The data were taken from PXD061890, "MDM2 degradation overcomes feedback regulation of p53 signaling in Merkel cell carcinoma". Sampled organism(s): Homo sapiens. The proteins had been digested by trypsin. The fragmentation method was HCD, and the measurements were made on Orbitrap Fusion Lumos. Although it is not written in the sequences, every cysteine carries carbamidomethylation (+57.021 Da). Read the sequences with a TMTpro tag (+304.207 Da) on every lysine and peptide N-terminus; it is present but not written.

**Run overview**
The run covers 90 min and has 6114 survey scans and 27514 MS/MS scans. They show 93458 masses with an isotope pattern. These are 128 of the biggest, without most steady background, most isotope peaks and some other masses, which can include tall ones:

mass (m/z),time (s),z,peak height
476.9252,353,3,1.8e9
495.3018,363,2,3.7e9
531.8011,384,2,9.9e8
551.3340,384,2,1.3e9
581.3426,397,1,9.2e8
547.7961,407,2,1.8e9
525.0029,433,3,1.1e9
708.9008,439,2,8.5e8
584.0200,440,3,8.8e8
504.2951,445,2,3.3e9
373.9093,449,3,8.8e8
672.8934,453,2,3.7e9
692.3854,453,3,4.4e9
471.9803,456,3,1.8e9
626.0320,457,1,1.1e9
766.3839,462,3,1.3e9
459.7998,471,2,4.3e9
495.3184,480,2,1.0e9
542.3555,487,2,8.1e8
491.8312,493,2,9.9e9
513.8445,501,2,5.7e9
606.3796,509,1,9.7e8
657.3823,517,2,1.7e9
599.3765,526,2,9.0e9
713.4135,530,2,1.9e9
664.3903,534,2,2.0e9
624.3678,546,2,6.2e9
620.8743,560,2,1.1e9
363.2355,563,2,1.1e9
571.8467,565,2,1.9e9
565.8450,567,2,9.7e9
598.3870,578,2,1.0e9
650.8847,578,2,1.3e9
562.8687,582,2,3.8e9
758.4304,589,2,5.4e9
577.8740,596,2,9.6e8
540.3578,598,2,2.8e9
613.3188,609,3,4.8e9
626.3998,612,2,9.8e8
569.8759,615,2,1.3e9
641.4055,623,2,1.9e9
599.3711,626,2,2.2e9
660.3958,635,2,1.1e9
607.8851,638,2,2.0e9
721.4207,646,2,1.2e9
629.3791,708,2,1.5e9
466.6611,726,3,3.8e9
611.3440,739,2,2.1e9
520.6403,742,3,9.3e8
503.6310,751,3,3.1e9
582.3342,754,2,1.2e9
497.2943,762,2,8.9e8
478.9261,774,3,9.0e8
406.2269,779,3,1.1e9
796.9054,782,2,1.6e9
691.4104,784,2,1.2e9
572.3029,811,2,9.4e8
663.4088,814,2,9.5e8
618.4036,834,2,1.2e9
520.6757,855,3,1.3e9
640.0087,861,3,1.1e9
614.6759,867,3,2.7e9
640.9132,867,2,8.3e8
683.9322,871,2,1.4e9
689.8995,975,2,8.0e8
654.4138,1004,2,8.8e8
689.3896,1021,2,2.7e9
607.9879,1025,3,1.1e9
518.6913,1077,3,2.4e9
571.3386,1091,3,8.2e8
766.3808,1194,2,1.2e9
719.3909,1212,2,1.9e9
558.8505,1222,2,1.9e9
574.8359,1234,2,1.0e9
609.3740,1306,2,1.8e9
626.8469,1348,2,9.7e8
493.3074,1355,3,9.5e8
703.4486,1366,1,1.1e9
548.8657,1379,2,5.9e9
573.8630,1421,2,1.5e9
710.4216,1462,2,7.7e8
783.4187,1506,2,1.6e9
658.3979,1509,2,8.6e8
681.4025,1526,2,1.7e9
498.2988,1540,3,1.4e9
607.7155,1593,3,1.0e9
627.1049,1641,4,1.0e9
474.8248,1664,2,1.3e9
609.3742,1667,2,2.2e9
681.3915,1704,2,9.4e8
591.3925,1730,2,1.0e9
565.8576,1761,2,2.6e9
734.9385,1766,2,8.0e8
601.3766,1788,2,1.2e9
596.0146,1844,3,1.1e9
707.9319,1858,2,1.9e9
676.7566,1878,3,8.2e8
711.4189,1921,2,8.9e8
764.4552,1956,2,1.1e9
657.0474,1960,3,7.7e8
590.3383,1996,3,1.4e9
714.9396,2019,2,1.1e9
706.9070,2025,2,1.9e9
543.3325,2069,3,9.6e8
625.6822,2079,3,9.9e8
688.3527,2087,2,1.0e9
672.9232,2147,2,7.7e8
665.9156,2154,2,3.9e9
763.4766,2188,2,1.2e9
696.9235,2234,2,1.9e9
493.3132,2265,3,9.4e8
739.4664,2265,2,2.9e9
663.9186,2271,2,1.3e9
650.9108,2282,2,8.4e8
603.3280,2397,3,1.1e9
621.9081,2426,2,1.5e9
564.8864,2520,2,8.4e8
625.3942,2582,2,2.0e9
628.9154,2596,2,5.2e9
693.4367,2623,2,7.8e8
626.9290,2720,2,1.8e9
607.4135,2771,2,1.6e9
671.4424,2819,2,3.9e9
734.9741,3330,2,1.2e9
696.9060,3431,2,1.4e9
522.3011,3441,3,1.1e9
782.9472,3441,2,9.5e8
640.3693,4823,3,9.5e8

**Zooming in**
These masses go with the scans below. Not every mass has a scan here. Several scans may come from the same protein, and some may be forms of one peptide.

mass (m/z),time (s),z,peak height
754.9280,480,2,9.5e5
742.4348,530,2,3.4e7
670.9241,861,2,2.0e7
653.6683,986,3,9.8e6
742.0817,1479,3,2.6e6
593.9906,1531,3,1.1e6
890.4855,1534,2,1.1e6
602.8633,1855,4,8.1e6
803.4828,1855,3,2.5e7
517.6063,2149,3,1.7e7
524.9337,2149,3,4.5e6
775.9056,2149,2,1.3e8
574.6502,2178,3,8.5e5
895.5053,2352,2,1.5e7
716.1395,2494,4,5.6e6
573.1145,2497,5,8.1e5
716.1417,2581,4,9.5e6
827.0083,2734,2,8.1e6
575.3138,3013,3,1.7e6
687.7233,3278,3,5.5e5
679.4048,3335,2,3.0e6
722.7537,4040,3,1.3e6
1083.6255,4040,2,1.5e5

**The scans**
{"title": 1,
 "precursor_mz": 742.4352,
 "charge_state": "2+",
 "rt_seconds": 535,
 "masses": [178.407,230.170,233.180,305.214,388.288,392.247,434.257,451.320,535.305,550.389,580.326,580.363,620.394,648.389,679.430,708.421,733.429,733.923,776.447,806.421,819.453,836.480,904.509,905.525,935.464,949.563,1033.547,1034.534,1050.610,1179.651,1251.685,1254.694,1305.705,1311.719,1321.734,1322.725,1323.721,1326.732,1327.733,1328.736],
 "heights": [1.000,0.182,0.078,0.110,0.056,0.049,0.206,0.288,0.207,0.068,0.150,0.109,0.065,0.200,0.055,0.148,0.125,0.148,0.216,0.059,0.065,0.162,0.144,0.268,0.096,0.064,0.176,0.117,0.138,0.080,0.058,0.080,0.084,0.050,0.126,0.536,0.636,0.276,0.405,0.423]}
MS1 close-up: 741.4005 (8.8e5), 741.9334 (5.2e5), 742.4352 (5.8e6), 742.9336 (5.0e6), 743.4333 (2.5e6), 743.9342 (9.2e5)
Best match: ETIQQEK
Estimated confidence: 0.99
Alternatives: none
Annotation: whole tag (305.214), b1 (434.257), y1 (451.320), b2 (535.305), y2 (580.363), a3 (620.394), b3 (648.389), y3 (708.421), precursor-18^2+ (733.429), precursor-17^2+ (733.923), b4 (776.447), y4-17 (819.453), y4 (836.480), b5 (904.509), y5 (949.563), b6 (1033.547), y6 (1050.610)

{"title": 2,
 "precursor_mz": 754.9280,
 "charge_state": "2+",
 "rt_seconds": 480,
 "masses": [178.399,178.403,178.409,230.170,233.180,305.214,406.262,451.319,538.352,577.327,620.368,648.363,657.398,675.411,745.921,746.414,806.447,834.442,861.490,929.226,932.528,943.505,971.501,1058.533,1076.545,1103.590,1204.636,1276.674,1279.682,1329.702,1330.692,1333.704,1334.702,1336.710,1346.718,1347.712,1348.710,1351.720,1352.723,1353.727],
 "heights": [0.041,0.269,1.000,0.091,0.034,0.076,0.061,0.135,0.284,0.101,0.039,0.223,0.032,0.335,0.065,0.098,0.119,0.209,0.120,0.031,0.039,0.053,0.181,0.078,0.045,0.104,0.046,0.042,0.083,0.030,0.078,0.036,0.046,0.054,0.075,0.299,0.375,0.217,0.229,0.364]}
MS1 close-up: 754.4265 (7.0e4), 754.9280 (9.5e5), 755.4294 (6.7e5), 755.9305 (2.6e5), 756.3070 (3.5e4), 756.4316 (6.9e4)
Best match: TGNAWHSK
Estimated confidence: 0.99
Alternatives: none
Annotation: whole tag (305.214), b1 (406.262), y1 (451.319), y2 (538.352), b3 (577.327), a4 (620.368), b4 (648.363), y3-18 (657.398), y3 (675.411), precursor-18^2+ (745.921), precursor-17^2+ (746.414), a5 (806.447), b5 (834.442), y4 (861.490), y5 (932.528), a6 (943.505), b6 (971.501), b7 (1058.533), y7 (1103.590)

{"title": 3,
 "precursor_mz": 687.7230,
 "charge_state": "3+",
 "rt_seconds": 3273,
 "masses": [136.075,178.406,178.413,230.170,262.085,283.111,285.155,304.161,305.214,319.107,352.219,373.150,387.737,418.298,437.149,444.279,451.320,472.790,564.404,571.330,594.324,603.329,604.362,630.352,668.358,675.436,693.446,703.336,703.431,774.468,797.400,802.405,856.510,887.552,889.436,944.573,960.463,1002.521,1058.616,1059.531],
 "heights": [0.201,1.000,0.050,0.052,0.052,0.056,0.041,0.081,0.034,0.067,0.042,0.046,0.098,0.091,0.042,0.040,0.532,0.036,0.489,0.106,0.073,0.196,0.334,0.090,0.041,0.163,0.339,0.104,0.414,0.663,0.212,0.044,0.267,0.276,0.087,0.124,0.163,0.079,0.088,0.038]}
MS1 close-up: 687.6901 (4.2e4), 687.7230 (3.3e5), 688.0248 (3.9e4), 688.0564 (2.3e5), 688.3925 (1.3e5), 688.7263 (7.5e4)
Best match: LGEVALGNM(+15.99)YELK
Estimated confidence: 0.99
Alternatives: none
Annotation: imm. Y (136.075), int. NM(+15.99) (262.085), int. LGN (285.155), whole tag (305.214), int. GNM(+15.99) (319.107), b1 (418.298), y1 (451.320), y2 (564.404), b3 (604.362), y3-18 (675.436), y3 (693.446), b4 (703.431), b5 (774.468), y4 (856.510), b6 (887.552), b7 (944.573), b8 (1058.616)

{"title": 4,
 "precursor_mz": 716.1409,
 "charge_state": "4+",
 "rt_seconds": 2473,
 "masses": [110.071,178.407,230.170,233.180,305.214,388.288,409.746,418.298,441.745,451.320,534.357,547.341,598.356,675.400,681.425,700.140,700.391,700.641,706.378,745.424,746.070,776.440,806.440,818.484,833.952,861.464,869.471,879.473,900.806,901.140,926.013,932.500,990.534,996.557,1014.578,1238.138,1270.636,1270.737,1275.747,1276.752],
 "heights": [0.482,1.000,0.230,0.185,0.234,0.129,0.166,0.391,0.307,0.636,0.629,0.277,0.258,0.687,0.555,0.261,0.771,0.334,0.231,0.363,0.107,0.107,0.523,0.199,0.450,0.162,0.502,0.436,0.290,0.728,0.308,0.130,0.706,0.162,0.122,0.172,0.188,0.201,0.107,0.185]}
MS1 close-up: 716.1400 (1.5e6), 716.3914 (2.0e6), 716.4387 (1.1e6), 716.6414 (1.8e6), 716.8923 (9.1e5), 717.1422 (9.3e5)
Best match: LEQMPSKEDAIEHFM(+15.99)K
Estimated confidence: 0.99
Alternatives: none
Annotation: imm. H (110.071), whole tag (305.214), y4-64^2+ (409.746), b1 (418.298), y4^2+ (441.745), y1 (451.320), y2-64 (534.357), b2 (547.341), y2 (598.356), b3 (675.400), y3-64 (681.425), precursor-64^4+ (700.140), precursor-64^4+ M+1 (700.391), precursor-64^4+ M+2 (700.641), b13^3+ (706.378), y3 (745.424), b8^2+ (776.440), b4 (806.440), y4-64 (818.484), b9^2+ (833.952), int. PSKED (861.464), b10^2+ (869.471), b11^2+ (926.013), int. PSKEDA (932.500), b6 (990.534)

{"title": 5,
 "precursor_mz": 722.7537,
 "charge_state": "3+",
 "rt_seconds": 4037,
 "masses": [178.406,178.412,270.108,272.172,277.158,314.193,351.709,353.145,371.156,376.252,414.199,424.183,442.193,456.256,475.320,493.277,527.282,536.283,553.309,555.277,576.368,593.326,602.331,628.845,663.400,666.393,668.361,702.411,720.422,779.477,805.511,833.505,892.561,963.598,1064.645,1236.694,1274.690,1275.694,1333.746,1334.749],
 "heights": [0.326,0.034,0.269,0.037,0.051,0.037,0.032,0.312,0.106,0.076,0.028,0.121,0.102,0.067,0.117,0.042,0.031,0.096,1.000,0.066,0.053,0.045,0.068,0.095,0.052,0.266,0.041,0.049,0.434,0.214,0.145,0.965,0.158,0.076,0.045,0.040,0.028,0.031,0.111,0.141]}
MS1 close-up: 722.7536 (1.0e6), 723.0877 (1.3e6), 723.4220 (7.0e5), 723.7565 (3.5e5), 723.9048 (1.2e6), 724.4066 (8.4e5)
Best match: AVTSGLPGDTALLLPPSPR
Estimated confidence: 0.99
Alternatives: none
Annotation: int. PGD (270.108), y2 (272.172), y5^2+ (277.158), int. PGDT (371.156), b1 (376.252), int. PGDTA (442.193), y4 (456.256), b2 (475.320), y5-17 (536.283), y5 (553.309), int. PGDTAL (555.277), b3 (576.368), b4 (663.400), y6 (666.393), b5-18 (702.411), b5 (720.422), y7 (779.477), a6 (805.511), b6 (833.505), y8 (892.561), y9 (963.598), y10 (1064.645), y12 (1236.694), b11 (1274.690), b11 M+1 (1275.694), y13 (1333.746), y13 M+1 (1334.749)

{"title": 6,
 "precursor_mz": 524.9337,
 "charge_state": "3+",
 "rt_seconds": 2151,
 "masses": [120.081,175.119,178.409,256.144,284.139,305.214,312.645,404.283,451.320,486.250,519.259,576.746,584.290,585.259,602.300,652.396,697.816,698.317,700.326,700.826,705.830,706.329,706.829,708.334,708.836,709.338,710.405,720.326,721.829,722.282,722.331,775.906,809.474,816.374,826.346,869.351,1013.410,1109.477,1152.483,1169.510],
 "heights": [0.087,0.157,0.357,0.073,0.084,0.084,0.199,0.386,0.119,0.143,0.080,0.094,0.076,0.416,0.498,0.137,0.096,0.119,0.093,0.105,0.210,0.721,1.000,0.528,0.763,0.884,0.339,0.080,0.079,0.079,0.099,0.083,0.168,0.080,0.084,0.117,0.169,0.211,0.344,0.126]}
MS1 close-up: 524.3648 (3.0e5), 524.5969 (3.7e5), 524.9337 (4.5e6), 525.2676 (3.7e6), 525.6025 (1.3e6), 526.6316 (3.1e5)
Best match: VPWFDQQNGR with a sodium ion in place of a proton (+21.982 Da) (unlocalised)
Estimated confidence: 0.40
Alternatives: other, 0.60
Annotation: imm. F (120.081), y1 (175.119), whole tag (305.214), b1 (404.283), precursor-17^3+ (519.259), y9-17^2+ (576.746), y9^2+ (585.259), y5 (602.300), y6-17 (722.282), y7-17 (869.351), y9-17 (1152.483), y9 (1169.510)

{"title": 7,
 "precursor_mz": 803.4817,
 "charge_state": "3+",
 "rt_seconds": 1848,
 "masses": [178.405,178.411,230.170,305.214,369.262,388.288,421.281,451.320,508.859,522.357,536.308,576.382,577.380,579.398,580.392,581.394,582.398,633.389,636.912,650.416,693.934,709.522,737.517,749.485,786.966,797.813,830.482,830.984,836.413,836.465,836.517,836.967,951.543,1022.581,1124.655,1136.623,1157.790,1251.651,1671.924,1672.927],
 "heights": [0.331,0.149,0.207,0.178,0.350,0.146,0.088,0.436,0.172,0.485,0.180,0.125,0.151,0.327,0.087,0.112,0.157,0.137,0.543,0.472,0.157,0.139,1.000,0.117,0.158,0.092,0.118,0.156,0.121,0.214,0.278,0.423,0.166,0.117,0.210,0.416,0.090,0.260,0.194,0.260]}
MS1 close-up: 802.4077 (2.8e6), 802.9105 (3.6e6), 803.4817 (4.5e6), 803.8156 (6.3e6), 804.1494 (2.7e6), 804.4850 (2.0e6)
Best match: KPPLLN(+0.98)NADSVQAK
Estimated confidence: 0.98
Alternatives: none
Annotation: whole tag (305.214), b1^2+ (369.262), int. PPLL (421.281), y1 (451.320), y2 (522.357), int. PPLLN(+0.98) (536.308), b5^2+ (579.398), y3-17 (633.389), b6^2+ (636.912), y3 (650.416), b7^2+ (693.934), a1 (709.522), b1 (737.517), y4 (749.485), b9^2+ (786.966), precursor-17^3+ (797.813), b10^2+ (830.482), b10^2+ M+1 (830.984), y13^2+ (836.465), y5 (836.517), y13^2+ M+1 (836.967), y6 (951.543), y7 (1022.581), y8 (1136.623), b5 (1157.790), y9 (1251.651), y13 (1671.924), y13 M+1 (1672.927)

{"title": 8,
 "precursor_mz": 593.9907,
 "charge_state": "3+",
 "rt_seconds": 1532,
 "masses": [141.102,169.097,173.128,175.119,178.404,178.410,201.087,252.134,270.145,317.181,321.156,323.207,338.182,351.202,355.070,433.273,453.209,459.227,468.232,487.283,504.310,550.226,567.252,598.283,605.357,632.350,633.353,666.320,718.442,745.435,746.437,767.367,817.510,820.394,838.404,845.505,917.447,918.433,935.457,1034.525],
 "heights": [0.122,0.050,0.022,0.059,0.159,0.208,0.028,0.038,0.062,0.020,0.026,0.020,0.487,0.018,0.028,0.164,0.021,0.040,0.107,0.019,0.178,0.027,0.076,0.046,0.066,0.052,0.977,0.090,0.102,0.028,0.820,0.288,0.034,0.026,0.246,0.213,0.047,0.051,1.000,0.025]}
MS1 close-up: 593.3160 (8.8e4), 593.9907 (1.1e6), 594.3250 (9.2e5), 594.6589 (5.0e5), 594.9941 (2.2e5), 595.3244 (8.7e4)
Best match: QAELVPATVNDYR
Estimated confidence: 0.99
Alternatives: none
Annotation: int. PA-28 (141.102), int. PA (169.097), y1 (175.119), int. AE (201.087), int. PAT-18 (252.134), int. PAT (270.145), y2-17 (321.156), y2 (338.182), b1 (433.273), y3 (453.209), y8-18^2+ (459.227), y8^2+ (468.232), b2-17 (487.283), b2 (504.310), y4-17 (550.226), y4 (567.252), int. PATVND (598.283), a3 (605.357), b3 (633.353), y5 (666.320), a4 (718.442), b4 (746.437), y6 (767.367), a5 (817.510), y7-18 (820.394), y7 (838.404), b5 (845.505), y8-18 (917.447), y8-17 (918.433), y8 (935.457), y9 (1034.525)

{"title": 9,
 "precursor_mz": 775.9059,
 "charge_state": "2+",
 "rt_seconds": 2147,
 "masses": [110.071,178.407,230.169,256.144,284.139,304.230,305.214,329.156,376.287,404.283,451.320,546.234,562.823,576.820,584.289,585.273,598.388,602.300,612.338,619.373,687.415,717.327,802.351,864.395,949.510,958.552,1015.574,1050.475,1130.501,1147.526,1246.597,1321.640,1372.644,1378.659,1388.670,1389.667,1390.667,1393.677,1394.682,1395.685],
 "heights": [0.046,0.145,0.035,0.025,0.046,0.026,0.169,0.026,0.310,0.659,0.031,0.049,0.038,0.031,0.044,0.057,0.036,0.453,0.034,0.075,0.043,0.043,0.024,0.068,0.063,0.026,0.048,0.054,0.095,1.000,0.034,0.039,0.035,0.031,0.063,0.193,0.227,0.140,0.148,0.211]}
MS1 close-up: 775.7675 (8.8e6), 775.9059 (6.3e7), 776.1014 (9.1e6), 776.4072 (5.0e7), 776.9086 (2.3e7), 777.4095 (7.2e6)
Best match: VPWFDQQNGR
Estimated confidence: 0.99
Alternatives: none
Annotation: int. PW-28 (256.144), int. PW (284.139), whole tag (305.214), y3-17 (329.156), a1 (376.287), b1 (404.283), int. PWFD (546.234), y5-17 (585.273), y5 (602.300), b3 (687.415), y6 (717.327), int. PWFDQQ (802.351), y7 (864.395), b5 (949.510), y8 (1050.475), y9-17 (1130.501), y9 (1147.526)

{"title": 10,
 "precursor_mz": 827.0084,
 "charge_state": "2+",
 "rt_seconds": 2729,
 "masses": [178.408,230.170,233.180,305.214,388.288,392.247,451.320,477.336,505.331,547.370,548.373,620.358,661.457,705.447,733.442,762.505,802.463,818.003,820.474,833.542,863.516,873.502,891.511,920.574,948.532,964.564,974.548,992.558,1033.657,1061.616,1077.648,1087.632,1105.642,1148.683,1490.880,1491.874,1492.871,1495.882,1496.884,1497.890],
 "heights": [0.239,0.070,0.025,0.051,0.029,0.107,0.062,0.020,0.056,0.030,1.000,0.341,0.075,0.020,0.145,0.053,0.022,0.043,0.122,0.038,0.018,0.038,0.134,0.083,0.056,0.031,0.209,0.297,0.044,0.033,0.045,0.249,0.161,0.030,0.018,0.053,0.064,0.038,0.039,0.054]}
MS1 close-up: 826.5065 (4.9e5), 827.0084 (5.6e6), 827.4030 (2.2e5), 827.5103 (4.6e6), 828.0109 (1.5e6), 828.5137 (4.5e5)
Best match: SIDISATIPK
Estimated confidence: 0.99
Alternatives: none
Annotation: whole tag (305.214), b1 (392.247), y1 (451.320), a2 (477.336), b2 (505.331), y2 (548.373), b3 (620.358), y3 (661.457), a4 (705.447), b4 (733.442), y4 (762.505), b5-18 (802.463), precursor-18^2+ (818.003), b5 (820.474), y5 (833.542), a6 (863.516), b6-18 (873.502), b6 (891.511), y6 (920.574), a7 (964.564), b7-18 (974.548), b7 (992.558), y7 (1033.657), a8 (1077.648), b8-18 (1087.632), b8 (1105.642), y8 (1148.683)

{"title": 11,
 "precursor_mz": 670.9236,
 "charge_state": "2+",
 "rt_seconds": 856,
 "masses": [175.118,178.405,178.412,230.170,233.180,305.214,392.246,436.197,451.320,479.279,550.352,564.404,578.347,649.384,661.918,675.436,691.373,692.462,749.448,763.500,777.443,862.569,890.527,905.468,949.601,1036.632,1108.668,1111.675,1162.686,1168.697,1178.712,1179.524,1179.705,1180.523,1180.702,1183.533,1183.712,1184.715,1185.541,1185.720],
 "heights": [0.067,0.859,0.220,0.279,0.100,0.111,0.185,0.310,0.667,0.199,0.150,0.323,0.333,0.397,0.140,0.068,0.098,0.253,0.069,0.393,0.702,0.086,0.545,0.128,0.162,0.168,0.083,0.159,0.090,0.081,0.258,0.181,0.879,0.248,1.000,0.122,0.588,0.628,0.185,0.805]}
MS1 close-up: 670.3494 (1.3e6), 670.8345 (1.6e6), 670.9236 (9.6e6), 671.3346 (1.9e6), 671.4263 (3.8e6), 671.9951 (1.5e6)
Best match: SSVAQIK
Estimated confidence: 0.90
Alternatives: none
Annotation: whole tag (305.214), b1 (392.246), y1 (451.320), b2 (479.279), a3 (550.352), y2 (564.404), b3 (578.347), b4 (649.384), precursor-18^2+ (661.918), y3-17 (675.436), y3 (692.462), a5 (749.448), y4 (763.500), b5 (777.443), y5 (862.569), b6 (890.527), y6 (949.601)

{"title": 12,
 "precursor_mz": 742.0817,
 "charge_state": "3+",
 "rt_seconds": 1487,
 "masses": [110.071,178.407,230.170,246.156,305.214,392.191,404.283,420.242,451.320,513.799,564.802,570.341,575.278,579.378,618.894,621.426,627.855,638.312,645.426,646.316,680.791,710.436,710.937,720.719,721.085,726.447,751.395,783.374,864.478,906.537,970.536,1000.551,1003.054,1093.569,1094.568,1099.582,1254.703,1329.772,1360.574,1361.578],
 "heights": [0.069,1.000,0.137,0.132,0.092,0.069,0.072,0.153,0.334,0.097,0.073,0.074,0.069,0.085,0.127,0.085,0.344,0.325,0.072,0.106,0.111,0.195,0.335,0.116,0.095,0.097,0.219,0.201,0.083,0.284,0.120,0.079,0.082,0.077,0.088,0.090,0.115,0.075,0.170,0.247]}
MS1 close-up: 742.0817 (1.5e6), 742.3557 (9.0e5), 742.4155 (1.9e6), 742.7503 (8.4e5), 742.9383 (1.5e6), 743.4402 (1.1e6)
Best match: KCEIDPM(+15.99)FQK
Estimated confidence: 0.99
Alternatives: none
Annotation: whole tag (305.214), y1 (451.320), b3^2+ (513.799), b4^2+ (570.341), y2 (579.378), b5^2+ (627.855), y3 (726.447), y5-64 (906.537), y5 (970.536), b5 (1254.703)

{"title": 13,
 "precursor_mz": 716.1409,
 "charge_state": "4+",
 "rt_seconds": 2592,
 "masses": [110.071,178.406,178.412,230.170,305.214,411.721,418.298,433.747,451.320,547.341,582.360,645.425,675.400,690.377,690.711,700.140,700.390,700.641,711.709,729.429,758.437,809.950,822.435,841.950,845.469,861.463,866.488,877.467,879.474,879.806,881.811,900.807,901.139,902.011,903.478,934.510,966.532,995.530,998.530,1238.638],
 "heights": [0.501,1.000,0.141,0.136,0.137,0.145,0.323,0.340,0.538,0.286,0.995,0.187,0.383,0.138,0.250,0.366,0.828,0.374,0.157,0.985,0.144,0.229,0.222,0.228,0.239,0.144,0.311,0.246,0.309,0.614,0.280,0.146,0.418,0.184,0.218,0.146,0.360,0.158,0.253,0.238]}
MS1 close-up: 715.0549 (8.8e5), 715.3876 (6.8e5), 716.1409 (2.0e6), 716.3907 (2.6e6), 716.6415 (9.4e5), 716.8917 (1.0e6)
Same precursor as scan 4, but 2 min later. A modification may sit on another residue here, which would move the fragments between the two sites. Shared peaks include that scan's b1, b2, b3 and y1.
Best match: LEQM(+15.99)PSKEDAIEHFMK
Estimated confidence: 0.99
Alternatives: none
Annotation: imm. H (110.071), whole tag (305.214), b1 (418.298), y4^2+ (433.747), y1 (451.320), b2 (547.341), y2 (582.360), b3 (675.400), precursor-64^4+ (700.140), precursor-64^4+ M+1 (700.390), precursor-64^4+ M+2 (700.641), b13^3+ (711.709), y3 (729.429), b4-64 (758.437), b4 (822.435), b9^2+ (841.950), int. PSKED (861.463), y4 (866.488), b10^2+ (877.467), y5 (995.530), b12^2+ (998.530)

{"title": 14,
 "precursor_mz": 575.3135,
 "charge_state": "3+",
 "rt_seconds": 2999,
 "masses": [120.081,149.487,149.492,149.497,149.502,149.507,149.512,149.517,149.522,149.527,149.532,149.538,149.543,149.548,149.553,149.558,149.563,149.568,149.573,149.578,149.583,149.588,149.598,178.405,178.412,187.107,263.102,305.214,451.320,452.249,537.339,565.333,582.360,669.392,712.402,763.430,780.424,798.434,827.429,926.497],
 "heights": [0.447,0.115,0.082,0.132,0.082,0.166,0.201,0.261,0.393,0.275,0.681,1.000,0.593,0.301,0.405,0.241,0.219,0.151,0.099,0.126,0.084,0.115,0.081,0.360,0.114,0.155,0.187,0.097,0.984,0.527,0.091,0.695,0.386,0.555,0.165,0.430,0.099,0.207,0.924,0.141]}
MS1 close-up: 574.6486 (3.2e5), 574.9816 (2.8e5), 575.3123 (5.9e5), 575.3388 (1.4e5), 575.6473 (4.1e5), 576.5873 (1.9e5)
Best match: M(+15.99)IFDVESMK
Estimated confidence: 0.99
Alternatives: none
Annotation: imm. F (120.081), int. FD (263.102), whole tag (305.214), y1 (451.320), b1 (452.249), a2 (537.339), b2 (565.333), y2 (582.360), y3 (669.392), b3 (712.402), b4-64 (763.430), y4-18 (780.424), y4 (798.434), b4 (827.429), b5 (926.497)

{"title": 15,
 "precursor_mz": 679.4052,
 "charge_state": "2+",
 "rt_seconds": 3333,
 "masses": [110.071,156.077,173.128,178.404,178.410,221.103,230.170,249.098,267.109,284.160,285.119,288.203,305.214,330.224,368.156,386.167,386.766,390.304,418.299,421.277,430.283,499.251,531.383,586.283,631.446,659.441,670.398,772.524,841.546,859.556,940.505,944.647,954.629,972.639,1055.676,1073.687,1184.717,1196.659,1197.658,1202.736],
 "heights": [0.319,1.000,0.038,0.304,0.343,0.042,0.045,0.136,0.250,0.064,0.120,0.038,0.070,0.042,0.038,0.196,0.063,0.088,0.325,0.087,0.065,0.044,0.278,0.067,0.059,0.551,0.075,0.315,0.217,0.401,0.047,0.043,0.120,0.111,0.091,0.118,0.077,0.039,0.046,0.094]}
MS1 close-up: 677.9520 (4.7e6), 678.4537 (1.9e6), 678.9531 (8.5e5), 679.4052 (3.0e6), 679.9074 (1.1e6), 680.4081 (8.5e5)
Best match: ILQLSLTEH
Estimated confidence: 0.99
Alternatives: none
Annotation: imm. H (110.071), y1 (156.077), y2-18 (267.109), y2 (285.119), whole tag (305.214), y3-18 (368.156), y3 (386.167), a1 (390.304), b1 (418.299), y4 (499.251), b2 (531.383), y5 (586.283), a3 (631.446), b3 (659.441), precursor-18^2+ (670.398), b4 (772.524), b5-18 (841.546), b5 (859.556), y8 (940.505), a6 (944.647), b6-18 (954.629), b6 (972.639), b7-18 (1055.676), b7 (1073.687), b8-18 (1184.717), b8 (1202.736)

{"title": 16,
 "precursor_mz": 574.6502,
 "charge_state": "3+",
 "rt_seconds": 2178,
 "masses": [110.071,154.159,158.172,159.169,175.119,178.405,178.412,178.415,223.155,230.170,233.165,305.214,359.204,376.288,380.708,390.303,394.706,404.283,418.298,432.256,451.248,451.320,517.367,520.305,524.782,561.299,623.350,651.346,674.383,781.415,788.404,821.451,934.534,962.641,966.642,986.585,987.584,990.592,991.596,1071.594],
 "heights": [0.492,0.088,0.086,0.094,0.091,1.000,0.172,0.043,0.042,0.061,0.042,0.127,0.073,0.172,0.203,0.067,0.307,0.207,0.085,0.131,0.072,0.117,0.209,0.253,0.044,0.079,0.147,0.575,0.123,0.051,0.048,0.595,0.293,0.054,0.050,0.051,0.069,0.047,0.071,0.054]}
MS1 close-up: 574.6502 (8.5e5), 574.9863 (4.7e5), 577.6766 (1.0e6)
Best match: TNMHIFIESGLR
Estimated confidence: 0.99
Alternatives: none
Annotation: imm. H (110.071), y1 (175.119), whole tag (305.214), b4^2+ (394.706), y4 (432.256), b5^2+ (451.248), b2 (520.305), b6^2+ (524.782), y5 (561.299), a3 (623.350), b3 (651.346), y6 (674.383), b4 (788.404), y7 (821.451), y8 (934.534), y9 (1071.594)

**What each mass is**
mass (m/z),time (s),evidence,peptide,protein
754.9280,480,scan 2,TGNAWHSK,PARP1
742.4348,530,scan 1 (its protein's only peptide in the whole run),ETIQQEK,TMSB15A (rests on one peptide)
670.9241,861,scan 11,SSVAQIK,-
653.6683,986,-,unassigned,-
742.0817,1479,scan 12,KCEIDPM(+15.99)FQK,NCAPH
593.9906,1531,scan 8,QAELVPATVNDYR,UTP20
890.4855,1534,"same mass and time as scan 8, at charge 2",QAELVPATVNDYR,UTP20
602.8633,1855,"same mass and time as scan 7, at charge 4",KPPLLN(+0.98)NADSVQAK,PARP1
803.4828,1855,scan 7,KPPLLN(+0.98)NADSVQAK,PARP1
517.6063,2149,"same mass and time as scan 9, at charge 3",VPWFDQQNGR,H1-10
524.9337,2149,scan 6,VPWFDQQNGR with a sodium ion in place of a proton (+21.982 Da) (unlocalised) (only a guess),"H1-10, if the peptide is right"
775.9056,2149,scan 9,VPWFDQQNGR,H1-10
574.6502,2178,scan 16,TNMHIFIESGLR,UTP20
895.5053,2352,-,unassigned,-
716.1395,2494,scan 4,LEQMPSKEDAIEHFM(+15.99)K,PARP1
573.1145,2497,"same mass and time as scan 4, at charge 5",LEQMPSKEDAIEHFM(+15.99)K,PARP1
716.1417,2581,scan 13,LEQM(+15.99)PSKEDAIEHFMK,PARP1
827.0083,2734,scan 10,SIDISATIPK,NCAPH
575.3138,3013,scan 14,M(+15.99)IFDVESMK,PARP1
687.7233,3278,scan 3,LGEVALGNM(+15.99)YELK,PARP1
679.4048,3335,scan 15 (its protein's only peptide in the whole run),ILQLSLTEH,ANKRD13D (rests on one peptide)
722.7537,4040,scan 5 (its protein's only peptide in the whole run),AVTSGLPGDTALLLPPSPR,BCOR (rests on one peptide)
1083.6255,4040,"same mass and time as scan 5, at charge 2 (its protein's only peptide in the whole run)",AVTSGLPGDTALLLPPSPR,BCOR (rests on one peptide)

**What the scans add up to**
- Scans 2, 3, 4, 7, 13 and 14: 5 peptides of Poly [ADP-ribose] polymerase 1 (PARP1, P09874). These scans cover residues 601-616, 622-629, 675-683, 748-761 and 921-933 of its 1014 residues.
- Scans 8 and 16: 2 peptides of Small subunit processome component 20 homolog (UTP20, O75691). These scans cover residues 681-693 and 2078-2089 of its 2785 residues.
- Scans 10 and 12: 2 peptides of Condensin complex subunit 2 (NCAPH, Q15003). These scans cover residues 92-101 and 238-247 of its 741 residues.